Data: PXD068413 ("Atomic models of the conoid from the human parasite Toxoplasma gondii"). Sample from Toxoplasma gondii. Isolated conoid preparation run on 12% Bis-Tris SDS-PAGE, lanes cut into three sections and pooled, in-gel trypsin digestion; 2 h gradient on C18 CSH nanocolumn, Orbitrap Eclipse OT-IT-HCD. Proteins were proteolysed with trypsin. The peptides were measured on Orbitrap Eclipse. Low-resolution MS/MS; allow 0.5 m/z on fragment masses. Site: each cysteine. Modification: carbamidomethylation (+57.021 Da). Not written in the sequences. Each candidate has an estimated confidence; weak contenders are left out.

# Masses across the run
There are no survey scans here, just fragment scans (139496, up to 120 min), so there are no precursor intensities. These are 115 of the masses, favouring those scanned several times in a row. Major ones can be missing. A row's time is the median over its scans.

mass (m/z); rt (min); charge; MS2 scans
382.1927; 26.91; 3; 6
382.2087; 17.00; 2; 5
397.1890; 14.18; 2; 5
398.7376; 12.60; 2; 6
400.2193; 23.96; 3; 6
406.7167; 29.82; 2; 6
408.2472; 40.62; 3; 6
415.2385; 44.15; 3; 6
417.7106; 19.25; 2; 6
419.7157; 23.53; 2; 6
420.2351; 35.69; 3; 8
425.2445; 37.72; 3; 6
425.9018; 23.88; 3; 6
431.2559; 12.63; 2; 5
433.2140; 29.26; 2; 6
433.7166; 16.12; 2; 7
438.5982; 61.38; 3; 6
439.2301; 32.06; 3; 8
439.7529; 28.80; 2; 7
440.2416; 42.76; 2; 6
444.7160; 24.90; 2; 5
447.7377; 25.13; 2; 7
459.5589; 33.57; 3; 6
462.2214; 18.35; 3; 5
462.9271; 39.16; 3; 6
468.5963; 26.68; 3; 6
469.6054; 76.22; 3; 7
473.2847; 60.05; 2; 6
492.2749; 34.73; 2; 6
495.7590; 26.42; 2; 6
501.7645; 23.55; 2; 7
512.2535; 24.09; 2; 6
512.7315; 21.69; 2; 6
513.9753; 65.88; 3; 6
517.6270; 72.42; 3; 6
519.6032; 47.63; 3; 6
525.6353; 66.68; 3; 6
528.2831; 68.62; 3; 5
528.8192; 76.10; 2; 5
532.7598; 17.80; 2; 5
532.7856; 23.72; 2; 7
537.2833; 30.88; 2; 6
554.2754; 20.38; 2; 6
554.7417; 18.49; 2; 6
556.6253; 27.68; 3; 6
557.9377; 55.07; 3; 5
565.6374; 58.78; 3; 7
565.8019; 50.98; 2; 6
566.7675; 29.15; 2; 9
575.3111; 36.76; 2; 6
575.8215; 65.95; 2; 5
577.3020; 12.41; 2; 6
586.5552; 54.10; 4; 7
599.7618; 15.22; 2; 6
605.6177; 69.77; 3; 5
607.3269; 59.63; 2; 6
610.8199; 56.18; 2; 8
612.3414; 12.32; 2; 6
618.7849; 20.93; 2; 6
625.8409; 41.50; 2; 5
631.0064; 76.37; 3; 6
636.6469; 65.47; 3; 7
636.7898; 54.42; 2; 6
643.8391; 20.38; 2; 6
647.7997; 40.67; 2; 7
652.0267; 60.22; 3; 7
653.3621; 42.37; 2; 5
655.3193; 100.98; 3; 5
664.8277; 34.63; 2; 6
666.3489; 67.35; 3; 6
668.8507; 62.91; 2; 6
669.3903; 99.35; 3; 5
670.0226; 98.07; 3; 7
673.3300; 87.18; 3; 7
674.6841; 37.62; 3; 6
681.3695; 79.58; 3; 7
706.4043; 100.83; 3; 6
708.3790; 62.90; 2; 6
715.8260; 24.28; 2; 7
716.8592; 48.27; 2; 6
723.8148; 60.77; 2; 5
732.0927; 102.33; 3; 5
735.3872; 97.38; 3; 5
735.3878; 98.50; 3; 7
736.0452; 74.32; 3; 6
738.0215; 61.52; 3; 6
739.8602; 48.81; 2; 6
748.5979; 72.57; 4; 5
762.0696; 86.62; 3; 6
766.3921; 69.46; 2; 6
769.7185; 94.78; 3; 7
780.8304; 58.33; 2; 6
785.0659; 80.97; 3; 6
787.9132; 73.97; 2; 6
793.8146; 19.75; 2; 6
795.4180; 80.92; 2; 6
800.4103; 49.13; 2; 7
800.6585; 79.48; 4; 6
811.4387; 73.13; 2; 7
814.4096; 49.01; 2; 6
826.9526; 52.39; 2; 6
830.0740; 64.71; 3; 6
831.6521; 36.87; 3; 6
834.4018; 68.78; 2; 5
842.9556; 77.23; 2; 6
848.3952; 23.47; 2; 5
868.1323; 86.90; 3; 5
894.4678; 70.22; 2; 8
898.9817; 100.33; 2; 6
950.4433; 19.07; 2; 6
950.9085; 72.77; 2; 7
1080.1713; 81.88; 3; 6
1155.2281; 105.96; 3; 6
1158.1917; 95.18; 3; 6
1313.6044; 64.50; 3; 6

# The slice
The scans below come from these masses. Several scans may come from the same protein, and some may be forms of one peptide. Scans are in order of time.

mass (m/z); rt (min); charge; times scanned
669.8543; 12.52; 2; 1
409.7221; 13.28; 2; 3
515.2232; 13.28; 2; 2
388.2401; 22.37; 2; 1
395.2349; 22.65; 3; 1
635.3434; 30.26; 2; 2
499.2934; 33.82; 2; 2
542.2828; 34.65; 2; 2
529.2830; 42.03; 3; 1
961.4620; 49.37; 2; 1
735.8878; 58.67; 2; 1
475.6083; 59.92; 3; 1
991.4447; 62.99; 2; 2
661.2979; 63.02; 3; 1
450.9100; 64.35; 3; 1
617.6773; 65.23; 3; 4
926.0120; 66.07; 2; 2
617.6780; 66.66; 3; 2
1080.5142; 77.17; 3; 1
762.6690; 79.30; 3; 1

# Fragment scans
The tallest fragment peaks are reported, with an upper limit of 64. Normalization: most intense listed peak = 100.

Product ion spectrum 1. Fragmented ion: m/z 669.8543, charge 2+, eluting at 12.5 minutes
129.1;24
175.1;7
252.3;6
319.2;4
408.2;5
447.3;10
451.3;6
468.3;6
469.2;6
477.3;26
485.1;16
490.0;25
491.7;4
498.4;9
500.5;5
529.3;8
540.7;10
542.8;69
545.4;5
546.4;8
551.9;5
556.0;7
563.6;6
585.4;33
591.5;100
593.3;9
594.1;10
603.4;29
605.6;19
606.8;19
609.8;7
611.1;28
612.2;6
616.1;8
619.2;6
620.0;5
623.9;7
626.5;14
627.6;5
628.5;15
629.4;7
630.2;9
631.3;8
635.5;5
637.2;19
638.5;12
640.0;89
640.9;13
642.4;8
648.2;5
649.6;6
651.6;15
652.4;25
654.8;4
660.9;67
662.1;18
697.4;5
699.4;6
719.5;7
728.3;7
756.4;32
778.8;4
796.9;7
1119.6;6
Peak identities: 175.1 [y1] | 500.5 [y9(2+)] | 605.6 [y11(2+)] | 477.3 [b4] | 660.9 [parent-H2O(2+)]
Suggested sequence: ELPHEVGSTTLR
Assignment confidence: toss-up, 40%

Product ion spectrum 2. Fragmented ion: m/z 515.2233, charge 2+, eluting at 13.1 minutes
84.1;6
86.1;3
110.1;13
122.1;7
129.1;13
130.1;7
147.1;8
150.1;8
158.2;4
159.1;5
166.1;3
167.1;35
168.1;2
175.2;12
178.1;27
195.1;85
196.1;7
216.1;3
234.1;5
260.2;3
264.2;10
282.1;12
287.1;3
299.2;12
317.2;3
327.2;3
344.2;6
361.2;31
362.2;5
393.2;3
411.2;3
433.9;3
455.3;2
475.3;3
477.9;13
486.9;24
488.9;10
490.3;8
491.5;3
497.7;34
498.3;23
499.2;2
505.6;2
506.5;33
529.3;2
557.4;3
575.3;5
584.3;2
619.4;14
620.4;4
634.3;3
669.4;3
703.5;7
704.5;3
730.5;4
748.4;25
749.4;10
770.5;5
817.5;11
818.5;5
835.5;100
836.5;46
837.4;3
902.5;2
Peak identities: 175.2 [y1] | 361.2 [y2] | 490.3 [y3] | 619.4 [y4] | 748.4 [y5] | 835.5 [y6] | 486.9 [y7(2+)] | 195.1 [b2] | 282.1 [b3] | 411.2 [b4] | 669.4 [b6] | 158.2 [y1-NH3] | 344.2 [y2-NH3] | 817.5 [y6-H2O] | 477.9 [y7-H2O(2+)] | 178.1 [b2-NH3] | 264.2 [b3-H2O] | 393.2 [b4-H2O] | 167.1 [a2] | 506.5 [parent-H2O(2+)] | 110.1 [Imm-H] | 159.1 [Imm-W] | 362.2 [y2 M+1] | 620.4 [y4 M+1] | 749.4 [y5 M+1] | 818.5 [y6-H2O M+1] | 836.5 [y6 M+1]
Suggested sequence: GHSEEEWR
Assignment confidence: near certain, 99%

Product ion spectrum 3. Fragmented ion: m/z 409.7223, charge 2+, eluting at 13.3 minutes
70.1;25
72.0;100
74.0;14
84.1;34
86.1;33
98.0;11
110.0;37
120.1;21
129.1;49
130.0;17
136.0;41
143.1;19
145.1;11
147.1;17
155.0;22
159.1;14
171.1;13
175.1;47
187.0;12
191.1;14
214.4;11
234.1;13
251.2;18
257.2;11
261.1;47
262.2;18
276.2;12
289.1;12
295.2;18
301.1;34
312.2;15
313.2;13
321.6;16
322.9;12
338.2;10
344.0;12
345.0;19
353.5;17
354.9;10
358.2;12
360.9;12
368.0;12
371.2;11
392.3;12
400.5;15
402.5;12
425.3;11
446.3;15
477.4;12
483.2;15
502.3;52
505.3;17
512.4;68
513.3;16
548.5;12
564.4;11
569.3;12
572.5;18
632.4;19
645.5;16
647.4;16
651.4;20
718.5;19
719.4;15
Peak identities: no assignments
Suggested sequence: unknown

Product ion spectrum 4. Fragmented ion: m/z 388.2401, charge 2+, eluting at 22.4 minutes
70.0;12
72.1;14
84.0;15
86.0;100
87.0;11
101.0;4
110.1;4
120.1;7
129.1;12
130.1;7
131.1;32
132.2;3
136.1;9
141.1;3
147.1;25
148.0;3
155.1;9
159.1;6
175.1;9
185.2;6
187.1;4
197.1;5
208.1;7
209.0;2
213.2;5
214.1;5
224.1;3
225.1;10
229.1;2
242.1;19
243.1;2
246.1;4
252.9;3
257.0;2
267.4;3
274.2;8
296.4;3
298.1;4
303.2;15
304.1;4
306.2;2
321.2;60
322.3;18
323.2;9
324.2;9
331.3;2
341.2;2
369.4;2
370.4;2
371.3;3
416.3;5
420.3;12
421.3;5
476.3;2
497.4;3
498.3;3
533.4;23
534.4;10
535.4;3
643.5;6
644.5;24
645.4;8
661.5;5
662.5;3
Peak identities: no assignments
Suggested sequence: unassigned

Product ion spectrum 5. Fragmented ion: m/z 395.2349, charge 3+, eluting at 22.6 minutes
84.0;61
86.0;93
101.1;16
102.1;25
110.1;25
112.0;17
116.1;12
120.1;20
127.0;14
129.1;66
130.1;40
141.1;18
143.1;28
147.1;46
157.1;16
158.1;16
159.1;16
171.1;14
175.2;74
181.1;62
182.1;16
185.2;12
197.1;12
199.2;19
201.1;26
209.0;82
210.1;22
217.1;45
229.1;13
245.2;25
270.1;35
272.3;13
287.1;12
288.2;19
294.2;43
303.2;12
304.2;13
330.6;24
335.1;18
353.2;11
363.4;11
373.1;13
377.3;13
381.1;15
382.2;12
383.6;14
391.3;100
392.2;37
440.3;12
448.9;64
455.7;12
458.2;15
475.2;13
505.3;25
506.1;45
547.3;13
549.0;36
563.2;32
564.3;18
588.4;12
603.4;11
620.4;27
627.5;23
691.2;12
Peak identities: 175.2 [y1] | 303.2 [y3] | 448.9 [y9(2+)] | 549.0 [y11(2+)] | 288.2 [b3] | 363.4 [b7(2+)] | 147.1 [a2] | 157.1 [b2-H2O or y1-H2O] | 505.3 [b11(2+) or y10(2+)] | 86.0 [Imm-L/I]
Suggested sequence: SSLLRPAGVGAR
Assignment confidence: near certain, 99%

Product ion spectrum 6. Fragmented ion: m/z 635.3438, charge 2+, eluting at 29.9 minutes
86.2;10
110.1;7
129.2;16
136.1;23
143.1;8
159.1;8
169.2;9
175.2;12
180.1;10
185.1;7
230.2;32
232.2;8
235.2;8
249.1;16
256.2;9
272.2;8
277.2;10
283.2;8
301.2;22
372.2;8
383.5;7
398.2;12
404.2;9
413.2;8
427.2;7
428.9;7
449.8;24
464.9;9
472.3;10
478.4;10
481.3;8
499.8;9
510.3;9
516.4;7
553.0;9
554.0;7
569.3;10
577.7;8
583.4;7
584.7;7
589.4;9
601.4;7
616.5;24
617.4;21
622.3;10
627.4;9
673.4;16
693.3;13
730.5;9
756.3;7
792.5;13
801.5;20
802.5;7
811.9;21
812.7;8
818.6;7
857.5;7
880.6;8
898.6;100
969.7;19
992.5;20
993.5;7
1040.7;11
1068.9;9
Peak identities: 175.2 [y1] | 272.2 [y2] | 472.3 [y4] | 601.4 [y5] | 801.5 [y7] | 898.6 [y8] | 449.8 [y8(2+)] | 969.7 [y9] | 1040.7 [y10] | 159.1 [b2] | 230.2 [b3] | 301.2 [b4] | 372.2 [b5] | 880.6 [y8-H2O] | 283.2 [b4-H2O] | 802.5 [y7 M+1]
Suggested sequence: SAAAAPTVETVPR
Assignment confidence: near certain, 99%

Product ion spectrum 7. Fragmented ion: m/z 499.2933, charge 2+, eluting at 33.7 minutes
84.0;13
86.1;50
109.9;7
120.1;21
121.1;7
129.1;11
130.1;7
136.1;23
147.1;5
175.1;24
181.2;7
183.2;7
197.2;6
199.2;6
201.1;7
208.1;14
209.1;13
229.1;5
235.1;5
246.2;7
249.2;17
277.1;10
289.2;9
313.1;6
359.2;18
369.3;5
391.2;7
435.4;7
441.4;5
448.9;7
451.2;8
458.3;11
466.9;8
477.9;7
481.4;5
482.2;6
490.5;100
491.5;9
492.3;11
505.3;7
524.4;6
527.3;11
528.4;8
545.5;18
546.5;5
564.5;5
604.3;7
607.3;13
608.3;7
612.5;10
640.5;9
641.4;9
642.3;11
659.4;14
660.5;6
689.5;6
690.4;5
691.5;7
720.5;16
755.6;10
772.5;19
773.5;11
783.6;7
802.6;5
Peak identities: 175.1 [y1] | 246.2 [y2] | 359.2 [y3] | 458.3 [y4] | 545.5 [y5] | 659.4 [y6] | 772.5 [y7] | 229.1 [y2-NH3] | 527.3 [y5-H2O] | 641.4 [y6-H2O] | 642.3 [y6-NH3] | 208.1 [b2-H2O] | 490.5 [parent-H2O(2+)] | 86.1 [Imm-L/I] | 546.5 [y5 M+1] | 660.5 [y6 M+1] | 773.5 [y7 M+1]
Suggested sequence: QPLNSVLAR
Assignment confidence: near certain, 99%

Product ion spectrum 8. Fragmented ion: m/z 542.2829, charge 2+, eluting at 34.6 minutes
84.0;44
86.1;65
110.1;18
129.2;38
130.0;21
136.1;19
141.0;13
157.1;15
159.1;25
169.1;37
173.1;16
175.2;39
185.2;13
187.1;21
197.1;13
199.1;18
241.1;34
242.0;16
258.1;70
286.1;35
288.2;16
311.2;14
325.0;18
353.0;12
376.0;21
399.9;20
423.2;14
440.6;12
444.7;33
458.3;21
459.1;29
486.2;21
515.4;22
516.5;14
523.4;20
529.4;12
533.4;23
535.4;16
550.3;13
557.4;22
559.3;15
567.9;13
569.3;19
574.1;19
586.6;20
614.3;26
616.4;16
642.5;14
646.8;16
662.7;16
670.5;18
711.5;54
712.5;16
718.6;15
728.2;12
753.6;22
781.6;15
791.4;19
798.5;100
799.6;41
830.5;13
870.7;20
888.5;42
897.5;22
Peak identities: 175.2 [y1] | 458.3 [y4] | 557.4 [y5] | 614.3 [y6] | 711.5 [y7] | 798.5 [y8] | 399.9 [y8(2+)] | 897.5 [y9] | 286.1 [b2] | 258.1 [a2] | 533.4 [parent-H2O(2+)] | 712.5 [y7 M+1] | 799.6 [y8 M+1]
Suggested sequence: WVSPGVAPDR
Assignment confidence: near certain, 99%

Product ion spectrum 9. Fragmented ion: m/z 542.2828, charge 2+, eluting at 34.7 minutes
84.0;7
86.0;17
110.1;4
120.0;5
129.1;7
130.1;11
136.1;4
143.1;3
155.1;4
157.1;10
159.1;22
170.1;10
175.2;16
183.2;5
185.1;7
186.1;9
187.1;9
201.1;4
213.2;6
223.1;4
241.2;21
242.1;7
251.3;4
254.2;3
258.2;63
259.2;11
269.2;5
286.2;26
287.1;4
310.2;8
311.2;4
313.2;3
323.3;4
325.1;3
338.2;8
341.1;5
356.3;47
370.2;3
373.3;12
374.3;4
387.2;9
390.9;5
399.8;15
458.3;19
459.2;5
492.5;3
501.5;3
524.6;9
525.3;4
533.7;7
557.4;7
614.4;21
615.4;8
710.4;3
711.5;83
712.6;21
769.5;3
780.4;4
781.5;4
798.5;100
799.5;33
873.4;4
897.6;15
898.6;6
The same precursor as scan 8 and at about the same time. Recurring here: that scan's y1, y4, y5, y6, y7, y8, y8(2+) and y9.
Peak identities: 175.2 [y1] | 387.2 [y3] | 458.3 [y4] | 557.4 [y5] | 614.4 [y6] | 711.5 [y7] | 356.3 [y7(2+)] | 798.5 [y8] | 399.8 [y8(2+)] | 897.6 [y9] | 286.2 [b2] | 373.3 [b3] | 157.1 [y1-H2O] | 370.2 [y3-NH3] | 780.4 [y8-H2O] | 258.2 [a2] | 374.3 [b3 M+1] | 459.2 [y4 M+1] | 615.4 [y6 M+1] | 712.6 [y7 M+1] | 799.5 [y8 M+1] | 898.6 [y9 M+1]
Suggested sequence: WVSPGVAPDR
Assignment confidence: near certain, 99%

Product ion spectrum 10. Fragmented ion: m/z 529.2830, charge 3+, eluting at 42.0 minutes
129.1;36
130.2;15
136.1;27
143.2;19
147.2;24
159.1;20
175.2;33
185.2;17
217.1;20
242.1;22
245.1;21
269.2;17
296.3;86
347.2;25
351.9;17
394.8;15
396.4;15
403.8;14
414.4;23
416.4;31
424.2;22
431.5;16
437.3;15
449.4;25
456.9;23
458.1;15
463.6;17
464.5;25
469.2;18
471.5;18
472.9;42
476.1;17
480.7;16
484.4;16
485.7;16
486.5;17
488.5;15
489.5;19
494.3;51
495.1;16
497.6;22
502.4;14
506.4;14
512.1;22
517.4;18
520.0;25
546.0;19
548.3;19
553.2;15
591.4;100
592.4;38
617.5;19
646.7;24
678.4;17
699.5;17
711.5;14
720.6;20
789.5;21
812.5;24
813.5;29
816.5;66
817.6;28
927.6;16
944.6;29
Peak identities: 175.2 [y1] | 347.2 [y3] | 494.3 [y4] | 591.4 [y5] | 296.3 [y5(2+)] | 678.4 [y6] | 469.2 [y9(2+)] | 520.0 [y10(2+)] | 449.4 [b4] | 548.3 [b5] | 351.9 [b7-H2O(2+)] | 789.5 [b8-H2O] | 495.1 [y4 M+1] | 592.4 [y5 M+1]
Suggested sequence: TPIHVTASTSPFATR
Assignment confidence: near certain, 99%

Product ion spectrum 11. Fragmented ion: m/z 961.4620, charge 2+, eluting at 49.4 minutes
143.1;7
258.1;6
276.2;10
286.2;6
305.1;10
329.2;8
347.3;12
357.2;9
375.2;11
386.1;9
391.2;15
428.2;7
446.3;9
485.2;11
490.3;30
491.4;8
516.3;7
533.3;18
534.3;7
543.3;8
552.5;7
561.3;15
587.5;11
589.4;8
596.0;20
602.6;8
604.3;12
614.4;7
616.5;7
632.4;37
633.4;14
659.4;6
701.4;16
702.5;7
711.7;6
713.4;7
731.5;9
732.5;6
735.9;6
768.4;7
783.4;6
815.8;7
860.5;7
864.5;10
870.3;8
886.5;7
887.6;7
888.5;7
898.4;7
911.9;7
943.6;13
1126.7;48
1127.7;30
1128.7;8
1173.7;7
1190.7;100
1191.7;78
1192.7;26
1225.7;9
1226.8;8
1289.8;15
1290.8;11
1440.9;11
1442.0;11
Peak identities: no assignments
Suggested sequence: unassigned

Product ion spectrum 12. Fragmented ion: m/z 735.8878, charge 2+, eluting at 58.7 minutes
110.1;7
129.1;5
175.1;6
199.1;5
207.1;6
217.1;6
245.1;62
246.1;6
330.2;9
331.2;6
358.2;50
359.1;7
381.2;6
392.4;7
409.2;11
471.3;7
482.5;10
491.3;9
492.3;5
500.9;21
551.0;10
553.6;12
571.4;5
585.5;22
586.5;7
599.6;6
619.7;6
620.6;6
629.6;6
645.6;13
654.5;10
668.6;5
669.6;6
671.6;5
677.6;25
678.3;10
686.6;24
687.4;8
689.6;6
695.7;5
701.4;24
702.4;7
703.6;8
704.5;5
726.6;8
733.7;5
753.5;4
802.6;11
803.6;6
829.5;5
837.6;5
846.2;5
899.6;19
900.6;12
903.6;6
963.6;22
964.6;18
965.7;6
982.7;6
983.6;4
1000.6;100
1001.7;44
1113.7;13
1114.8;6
Peak identities: no assignments
Suggested sequence: no reliable match

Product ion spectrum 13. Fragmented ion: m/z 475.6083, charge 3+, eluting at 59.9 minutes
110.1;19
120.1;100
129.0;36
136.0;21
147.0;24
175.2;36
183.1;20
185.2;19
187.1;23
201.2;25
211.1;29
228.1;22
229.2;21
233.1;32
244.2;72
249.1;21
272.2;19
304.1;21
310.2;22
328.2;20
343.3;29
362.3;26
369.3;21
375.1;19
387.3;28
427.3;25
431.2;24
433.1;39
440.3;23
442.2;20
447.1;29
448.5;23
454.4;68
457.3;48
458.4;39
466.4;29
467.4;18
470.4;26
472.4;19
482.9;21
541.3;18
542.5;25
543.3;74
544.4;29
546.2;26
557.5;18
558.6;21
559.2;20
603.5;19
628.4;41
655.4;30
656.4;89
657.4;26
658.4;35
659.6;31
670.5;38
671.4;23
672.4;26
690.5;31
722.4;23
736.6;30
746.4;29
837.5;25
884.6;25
Peak identities: 147.0 [y1] | 244.2 [y2] | 343.3 [y3] | 541.3 [y5] | 670.5 [y6] | 470.4 [y9(2+)] | 272.2 [b2] | 387.3 [b3] | 543.3 [b5] | 656.4 [b6] | 884.6 [b8] | 369.3 [b7-H2O(2+) or b3-H2O] | 442.2 [y4 or y8(2+)] | 544.4 [b5 M+1] | 657.4 [b6 M+1]
Suggested sequence: RDDVGIVEVVVPK
Assignment confidence: near certain, 99%

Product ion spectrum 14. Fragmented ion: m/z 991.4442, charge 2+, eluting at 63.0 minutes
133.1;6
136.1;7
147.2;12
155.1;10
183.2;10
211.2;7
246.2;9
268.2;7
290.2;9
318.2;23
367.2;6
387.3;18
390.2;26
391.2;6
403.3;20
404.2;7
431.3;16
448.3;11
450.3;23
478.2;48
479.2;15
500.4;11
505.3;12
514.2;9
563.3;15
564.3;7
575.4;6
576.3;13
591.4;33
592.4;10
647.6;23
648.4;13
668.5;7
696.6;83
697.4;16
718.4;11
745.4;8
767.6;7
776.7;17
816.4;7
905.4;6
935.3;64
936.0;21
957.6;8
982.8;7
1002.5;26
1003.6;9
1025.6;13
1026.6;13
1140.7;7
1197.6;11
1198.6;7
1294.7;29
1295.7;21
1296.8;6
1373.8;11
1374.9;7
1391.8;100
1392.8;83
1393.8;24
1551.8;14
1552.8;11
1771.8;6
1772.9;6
Peak identities: 147.2 [y1] | 246.2 [y2] | 390.2 [y4] | 505.3 [y5] | 576.3 [y6] | 647.6 [y7] | 718.4 [y8] | 1025.6 [y10] | 1140.7 [y11] | 1197.6 [y12] | 1294.7 [y13] | 1391.8 [y14] | 696.6 [y14(2+)] | 1551.8 [y15] | 776.7 [y15(2+)] | 1771.8 [y17] | 935.3 [y18(2+)] | 211.2 [b2] | 268.2 [b3] | 431.3 [b4] | 591.4 [b5] | 957.6 [b9] | 1373.8 [y14-H2O] | 183.2 [a2] | 403.3 [a4] | 563.3 [a5] | 982.8 [parent-H2O(2+)] | 136.1 [Imm-Y] | 391.2 [y4 M+1] | 592.4 [b5 M+1] | 1198.6 [y12 M+1] | 1295.7 [y13 M+1] | 1374.9 [y14-H2O M+1] | 1392.8 [y14 M+1] | 1552.8 [y15 M+1] | 1772.9 [y17 M+1]
Suggested sequence: IPGYCPPGDCFAAADGSVK
Assignment confidence: near certain, 99%

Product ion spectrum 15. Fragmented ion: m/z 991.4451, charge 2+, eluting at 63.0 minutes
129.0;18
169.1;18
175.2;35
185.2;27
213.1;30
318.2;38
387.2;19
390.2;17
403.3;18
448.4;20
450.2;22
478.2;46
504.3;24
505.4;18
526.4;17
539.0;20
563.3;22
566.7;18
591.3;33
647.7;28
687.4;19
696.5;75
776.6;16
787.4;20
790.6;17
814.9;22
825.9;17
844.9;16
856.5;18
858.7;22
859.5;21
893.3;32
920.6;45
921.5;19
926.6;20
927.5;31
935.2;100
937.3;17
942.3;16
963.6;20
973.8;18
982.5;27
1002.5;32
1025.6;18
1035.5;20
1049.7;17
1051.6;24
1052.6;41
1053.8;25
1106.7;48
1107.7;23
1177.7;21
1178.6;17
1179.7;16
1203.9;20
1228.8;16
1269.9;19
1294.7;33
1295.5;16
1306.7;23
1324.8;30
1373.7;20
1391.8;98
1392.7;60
Same precursor as scan 14 and at about the same time. Shared peaks include scan 14's b5, y4, y10, y13, y14, y14(2+), y15(2+) and y18(2+).
Peak identities: 390.2 [y4] | 1025.6 [y10] | 1294.7 [y13] | 1391.8 [y14] | 696.5 [y14(2+)] | 776.6 [y15(2+)] | 935.2 [y18(2+)] | 591.3 [b5] | 1373.7 [y14-H2O] | 403.3 [a4] | 563.3 [a5] | 982.5 [parent-H2O(2+)] | 1295.5 [y13 M+1] | 1392.7 [y14 M+1]
Suggested sequence: IPGYCPPGDCFAAADGSVK
Assignment confidence: very likely, 90%

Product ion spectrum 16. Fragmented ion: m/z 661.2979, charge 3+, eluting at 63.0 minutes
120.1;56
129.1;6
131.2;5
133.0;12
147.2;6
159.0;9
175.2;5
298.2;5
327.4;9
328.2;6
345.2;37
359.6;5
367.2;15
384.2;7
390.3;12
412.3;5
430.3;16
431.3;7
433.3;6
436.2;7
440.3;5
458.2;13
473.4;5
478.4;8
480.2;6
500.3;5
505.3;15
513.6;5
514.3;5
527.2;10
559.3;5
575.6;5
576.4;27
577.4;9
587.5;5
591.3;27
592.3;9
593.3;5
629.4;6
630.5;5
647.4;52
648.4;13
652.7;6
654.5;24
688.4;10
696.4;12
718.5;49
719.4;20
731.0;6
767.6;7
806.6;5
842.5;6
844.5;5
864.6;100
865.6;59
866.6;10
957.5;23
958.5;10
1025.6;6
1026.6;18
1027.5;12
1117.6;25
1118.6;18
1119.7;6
The same neutral mass as scan 14, at another charge and at about the same time. Shared peaks include scan 14's y1, y4, y5, y6, y7, y8, y10 and y14(2+).
Peak identities: 147.2 [y1] | 390.3 [y4] | 505.3 [y5] | 576.4 [y6] | 647.4 [y7] | 718.5 [y8] | 433.3 [y9(2+)] | 1025.6 [y10] | 513.6 [y10(2+)] | 696.4 [y14(2+)] | 591.3 [b5] | 688.4 [b6] | 842.5 [b8] | 957.5 [b9] | 1117.6 [b10] | 629.4 [y7-H2O] | 120.1 [Imm-F] | 577.4 [y6 M+1] | 592.3 [b5 M+1] | 648.4 [y7 M+1] | 719.4 [y8 M+1] | 958.5 [b9 M+1] | 1118.6 [b10 M+1]
Suggested sequence: IPGYCPPGDCFAAADGSVK
Assignment confidence: near certain, 99%

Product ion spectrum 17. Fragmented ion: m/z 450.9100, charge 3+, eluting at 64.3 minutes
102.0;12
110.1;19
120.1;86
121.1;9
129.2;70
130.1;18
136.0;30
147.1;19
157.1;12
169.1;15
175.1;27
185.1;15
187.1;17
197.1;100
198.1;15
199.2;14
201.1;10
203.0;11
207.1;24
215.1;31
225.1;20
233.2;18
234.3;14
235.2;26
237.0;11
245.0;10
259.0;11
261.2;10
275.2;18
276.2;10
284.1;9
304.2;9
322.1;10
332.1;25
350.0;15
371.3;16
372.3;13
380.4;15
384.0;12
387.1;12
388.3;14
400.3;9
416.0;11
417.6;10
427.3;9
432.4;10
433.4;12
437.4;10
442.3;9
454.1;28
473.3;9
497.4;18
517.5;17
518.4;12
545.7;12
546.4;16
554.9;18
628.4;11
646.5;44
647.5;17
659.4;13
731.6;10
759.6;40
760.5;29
Peak identities: 147.1 [y1] | 275.2 [y2] | 388.3 [y3] | 517.5 [y4] | 646.5 [y5] | 759.6 [y6] | 380.4 [y6(2+)] | 454.1 [y7(2+)] | 497.4 [y8(2+)] | 554.9 [y9(2+)] | 129.2 [y1-H2O] | 102.0 [a1] | 215.1 [a2] | 120.1 [Imm-F] | 647.5 [y5 M+1]
Suggested sequence: EIDSFLEEIKK
Assignment confidence: near certain, 99%

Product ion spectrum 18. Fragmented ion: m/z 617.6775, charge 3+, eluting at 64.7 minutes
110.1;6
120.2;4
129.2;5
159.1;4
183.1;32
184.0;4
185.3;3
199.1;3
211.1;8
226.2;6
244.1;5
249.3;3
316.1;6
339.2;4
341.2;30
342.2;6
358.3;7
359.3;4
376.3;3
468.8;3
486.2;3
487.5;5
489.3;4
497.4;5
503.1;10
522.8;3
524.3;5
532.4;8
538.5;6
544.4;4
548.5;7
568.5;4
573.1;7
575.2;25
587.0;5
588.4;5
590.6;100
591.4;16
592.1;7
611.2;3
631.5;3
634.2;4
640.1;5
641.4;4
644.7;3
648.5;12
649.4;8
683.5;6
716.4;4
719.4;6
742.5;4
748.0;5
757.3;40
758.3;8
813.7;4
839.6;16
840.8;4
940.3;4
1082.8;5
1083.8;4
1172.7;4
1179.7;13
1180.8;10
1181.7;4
Peak identities: 244.1 [y2] | 341.2 [y3] | 648.5 [y6] | 719.4 [y7] | 1082.8 [y10] | 1179.7 [y11] | 590.6 [y11(2+)] | 683.5 [y13(2+)] | 757.3 [y14(2+)] | 575.2 [y16(3+)] | 339.2 [b4] | 486.2 [b5] | 839.6 [y8-NH3] | 489.3 [b10-H2O(2+)] | 110.1 [Imm-H] | 120.2 [Imm-F] | 840.8 [y8-NH3 M+1] | 1083.8 [y10 M+1] | 1180.8 [y11 M+1]
Suggested sequence: GAPIFSVPPEHAPPLPPK
Assignment confidence: near certain, 99%

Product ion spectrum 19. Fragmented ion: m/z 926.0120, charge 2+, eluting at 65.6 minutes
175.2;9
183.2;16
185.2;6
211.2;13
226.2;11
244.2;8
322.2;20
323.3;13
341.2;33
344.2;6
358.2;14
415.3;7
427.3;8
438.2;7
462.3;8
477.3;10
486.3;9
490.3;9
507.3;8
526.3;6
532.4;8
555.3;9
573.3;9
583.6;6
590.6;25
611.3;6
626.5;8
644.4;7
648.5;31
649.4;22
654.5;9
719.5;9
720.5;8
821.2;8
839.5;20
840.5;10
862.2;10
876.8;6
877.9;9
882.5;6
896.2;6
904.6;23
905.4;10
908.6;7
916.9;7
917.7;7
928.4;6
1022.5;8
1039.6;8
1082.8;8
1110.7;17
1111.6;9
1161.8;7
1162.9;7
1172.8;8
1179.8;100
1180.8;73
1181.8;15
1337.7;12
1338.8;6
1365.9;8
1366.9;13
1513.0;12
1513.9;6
Same neutral mass as scan 18, in a different charge state. Recurring here: that scan's b5, y2, y3, y6, y7, y10, y11 and y11(2+).
Peak identities: 244.2 [y2] | 341.2 [y3] | 648.5 [y6] | 719.5 [y7] | 1082.8 [y10] | 1179.8 [y11] | 590.6 [y11(2+)] | 1365.9 [y13] | 1513.0 [y14] | 862.2 [y16(2+)] | 226.2 [b3] | 486.3 [b5] | 573.3 [b6] | 839.5 [y8-NH3] | 1161.8 [y11-H2O] | 322.2 [b4-NH3] | 555.3 [b6-H2O] | 654.5 [b7-H2O] | 644.4 [a7] | 840.5 [y8-NH3 M+1] | 1180.8 [y11 M+1] | 1513.9 [y14 M+1]
Suggested sequence: GAPIFSVPPEHAPPLPPK
Assignment confidence: near certain, 99%

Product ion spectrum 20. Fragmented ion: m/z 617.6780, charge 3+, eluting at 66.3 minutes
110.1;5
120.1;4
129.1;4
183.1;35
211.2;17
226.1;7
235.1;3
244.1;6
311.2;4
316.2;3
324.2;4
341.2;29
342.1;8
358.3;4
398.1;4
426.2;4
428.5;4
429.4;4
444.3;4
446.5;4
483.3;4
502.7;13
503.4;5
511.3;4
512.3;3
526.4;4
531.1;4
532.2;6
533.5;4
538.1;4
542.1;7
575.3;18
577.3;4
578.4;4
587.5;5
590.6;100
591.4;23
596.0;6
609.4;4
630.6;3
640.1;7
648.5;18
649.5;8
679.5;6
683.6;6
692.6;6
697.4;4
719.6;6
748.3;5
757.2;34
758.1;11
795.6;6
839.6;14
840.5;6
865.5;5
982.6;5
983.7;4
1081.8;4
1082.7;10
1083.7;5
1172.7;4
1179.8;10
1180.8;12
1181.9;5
Same precursor as scan 18, but 2 min later. Shared peaks include scan 18's y6, y7, y10, y11, y11(2+), y13(2+), y14(2+) and y16(3+).
Peak identities: 244.1 [y2] | 341.2 [y3] | 648.5 [y6] | 719.6 [y7] | 1082.7 [y10] | 1179.8 [y11] | 590.6 [y11(2+)] | 640.1 [y12(2+)] | 683.6 [y13(2+)] | 757.2 [y14(2+)] | 575.3 [y16(3+)] | 226.1 [b3] | 324.2 [y3-NH3] | 839.6 [y8-NH3] | 311.2 [a4] | 110.1 [Imm-H] | 120.1 [Imm-F] | 649.5 [y6 M+1] | 840.5 [y8-NH3 M+1] | 1083.7 [y10 M+1]
Suggested sequence: GAPIFSVPPEHAPPLPPK
Assignment confidence: near certain, 99%

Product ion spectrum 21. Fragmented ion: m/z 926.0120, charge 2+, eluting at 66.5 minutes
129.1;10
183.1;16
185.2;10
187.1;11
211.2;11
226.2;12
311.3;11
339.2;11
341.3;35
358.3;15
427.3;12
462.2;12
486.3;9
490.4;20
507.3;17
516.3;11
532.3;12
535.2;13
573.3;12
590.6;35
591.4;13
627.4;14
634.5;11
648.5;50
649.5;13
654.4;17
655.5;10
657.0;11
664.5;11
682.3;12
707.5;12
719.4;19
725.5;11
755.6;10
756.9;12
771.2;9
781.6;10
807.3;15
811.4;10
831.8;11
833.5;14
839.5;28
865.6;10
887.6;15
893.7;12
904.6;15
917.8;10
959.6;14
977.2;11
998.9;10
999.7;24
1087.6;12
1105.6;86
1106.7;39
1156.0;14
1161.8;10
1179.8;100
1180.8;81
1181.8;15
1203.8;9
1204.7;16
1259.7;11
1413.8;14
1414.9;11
Same precursor as scan 19. Recurring here: scan 19's b3, b5, b6, y3, y6, y7, y11 and y11(2+).
Peak identities: 341.3 [y3] | 648.5 [y6] | 719.4 [y7] | 1179.8 [y11] | 590.6 [y11(2+)] | 756.9 [y14(2+)] | 129.1 [b2] | 226.2 [b3] | 339.2 [b4] | 486.3 [b5] | 573.3 [b6] | 1203.8 [b12] | 839.5 [y8-NH3] | 654.4 [b7-H2O] | 311.3 [a4] | 649.5 [y6 M+1] | 1180.8 [y11 M+1]
Suggested sequence: GAPIFSVPPEHAPPLPPK
Assignment confidence: near certain, 98%

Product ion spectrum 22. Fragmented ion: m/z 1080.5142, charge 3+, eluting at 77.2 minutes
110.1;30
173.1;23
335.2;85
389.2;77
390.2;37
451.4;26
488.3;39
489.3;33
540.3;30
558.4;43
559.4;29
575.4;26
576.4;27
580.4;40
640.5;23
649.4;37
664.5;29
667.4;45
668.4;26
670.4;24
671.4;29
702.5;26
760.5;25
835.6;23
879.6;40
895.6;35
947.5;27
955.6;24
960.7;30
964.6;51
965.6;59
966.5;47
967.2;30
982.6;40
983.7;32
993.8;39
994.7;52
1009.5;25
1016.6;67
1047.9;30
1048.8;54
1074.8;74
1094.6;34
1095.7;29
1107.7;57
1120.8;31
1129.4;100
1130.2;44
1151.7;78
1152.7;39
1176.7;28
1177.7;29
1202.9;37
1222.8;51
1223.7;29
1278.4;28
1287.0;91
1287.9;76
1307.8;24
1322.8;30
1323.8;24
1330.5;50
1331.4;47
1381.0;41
Peak identities: 335.2 [y2] | 664.5 [y5] | 1094.6 [y8] | 1151.7 [y9] | 576.4 [y9(2+)] | 1222.8 [y10] | 760.5 [y12(2+)] | 1287.0 [y23(2+)] | 967.2 [y26(3+)] | 580.4 [b5] | 667.4 [b6] | 835.6 [b8] | 982.6 [b9] | 540.3 [b10(2+)] | 1009.5 [b19(2+)] | 1278.4 [y23-H2O(2+)] | 649.4 [b6-H2O] | 451.4 [a4] | 1330.5 [y24(2+) or b25-H2O(2+)] | 1074.8 [parent-H2O(3+)] | 110.1 [Imm-H] | 983.7 [b9 M+1] | 1095.7 [y8 M+1] | 1152.7 [y9 M+1] | 1223.7 [y10 M+1]
Suggested sequence: LVEHTSPAFPSSPVN[+0.9840]GVCHAGPFWTLDCR
Assignment confidence: toss-up, 55%
Close rivals: LVEHTSPAFPSSPVNGVCHAGPFWTLDCR isolated at M+1 [long shot, 35%]
Either deamidation, or the instrument picked a heavier isotope.

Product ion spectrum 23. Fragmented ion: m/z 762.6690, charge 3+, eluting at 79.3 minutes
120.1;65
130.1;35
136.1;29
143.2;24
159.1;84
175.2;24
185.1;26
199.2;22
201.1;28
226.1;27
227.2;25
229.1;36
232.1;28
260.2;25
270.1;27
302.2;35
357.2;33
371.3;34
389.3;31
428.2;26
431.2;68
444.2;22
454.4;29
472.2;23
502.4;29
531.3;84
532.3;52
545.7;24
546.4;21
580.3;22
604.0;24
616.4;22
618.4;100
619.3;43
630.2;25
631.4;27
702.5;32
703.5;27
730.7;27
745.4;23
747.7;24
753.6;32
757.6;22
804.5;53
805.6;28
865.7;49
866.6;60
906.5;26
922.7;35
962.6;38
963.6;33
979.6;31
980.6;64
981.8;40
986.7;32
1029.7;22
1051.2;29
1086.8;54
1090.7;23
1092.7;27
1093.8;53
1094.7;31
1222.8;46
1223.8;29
Peak identities: no assignments
Suggested sequence: unknown

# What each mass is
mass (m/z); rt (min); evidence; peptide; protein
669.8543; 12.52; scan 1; ELPHEVGSTTLR (only a guess); ATPase family associated with various cellular activities (AAA) domain-containing protein (A0A7J6K2L6), if the peptide is right
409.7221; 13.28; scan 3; unknown; -
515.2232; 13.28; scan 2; GHSEEEWR; Alveolin domain containing intermediate filament IMC5 (A0A7J6K1S2)
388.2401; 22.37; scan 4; unknown; -
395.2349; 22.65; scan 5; SSLLRPAGVGAR; Glycine cleavage T-protein (Aminomethyl transferase) domain-containing protein (S8GDT8)
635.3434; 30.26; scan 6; SAAAAPTVETVPR; GRA15
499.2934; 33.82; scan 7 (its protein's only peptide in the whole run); QPLNSVLAR; Uncharacterized protein (S8EQ36) (rests on one peptide)
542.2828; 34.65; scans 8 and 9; WVSPGVAPDR; Alveolin domain containing intermediate filament IMC5 (A0A7J6K1S2)
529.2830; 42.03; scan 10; TPIHVTASTSPFATR; GRA15
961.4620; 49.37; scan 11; unknown; -
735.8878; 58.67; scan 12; unknown; -
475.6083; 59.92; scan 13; RDDVGIVEVVVPK; RNA recognition motif-containing protein (S8FAJ1)
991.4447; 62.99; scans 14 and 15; IPGYCPPGDCFAAADGSVK; Alveolin domain containing intermediate filament IMC5 (A0A7J6K1S2)
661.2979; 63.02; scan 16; IPGYCPPGDCFAAADGSVK; Alveolin domain containing intermediate filament IMC5 (A0A7J6K1S2)
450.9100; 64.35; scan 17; EIDSFLEEIKK; RNA recognition motif-containing protein (S8FAJ1)
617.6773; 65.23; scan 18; GAPIFSVPPEHAPPLPPK; Alveolin domain containing intermediate filament IMC5 (A0A7J6K1S2)
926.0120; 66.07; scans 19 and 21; GAPIFSVPPEHAPPLPPK; Alveolin domain containing intermediate filament IMC5 (A0A7J6K1S2)
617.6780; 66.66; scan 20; GAPIFSVPPEHAPPLPPK; Alveolin domain containing intermediate filament IMC5 (A0A7J6K1S2)
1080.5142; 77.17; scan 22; LVEHTSPAFPSSPVN[+0.9840]GVCHAGPFWTLDCR (uncertain); Alveolin domain containing intermediate filament IMC5 (A0A7J6K1S2)
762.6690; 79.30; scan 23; unknown; -

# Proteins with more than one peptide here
- Scans 2, 8, 9, 14, 15, 16, 18, 19, 20, 21 and 22: 5 peptides of Alveolin domain containing intermediate filament IMC5 (TGRH88_044220, A0A7J6K1S2). These scans cover residues 493-547 and 552-580 of its 584 residues.
- Scans 6 and 10: 2 peptides of Dense granule protein GRA15 (GRA15, A0A125YGQ9). These scans cover residues 144-158 and 245-257 of its 550 residues.
- Scans 13 and 17: 2 peptides of RNA recognition motif-containing protein (TGME49_240710, S8FAJ1). These scans cover residues 116-126 and 327-339 of its 929 residues.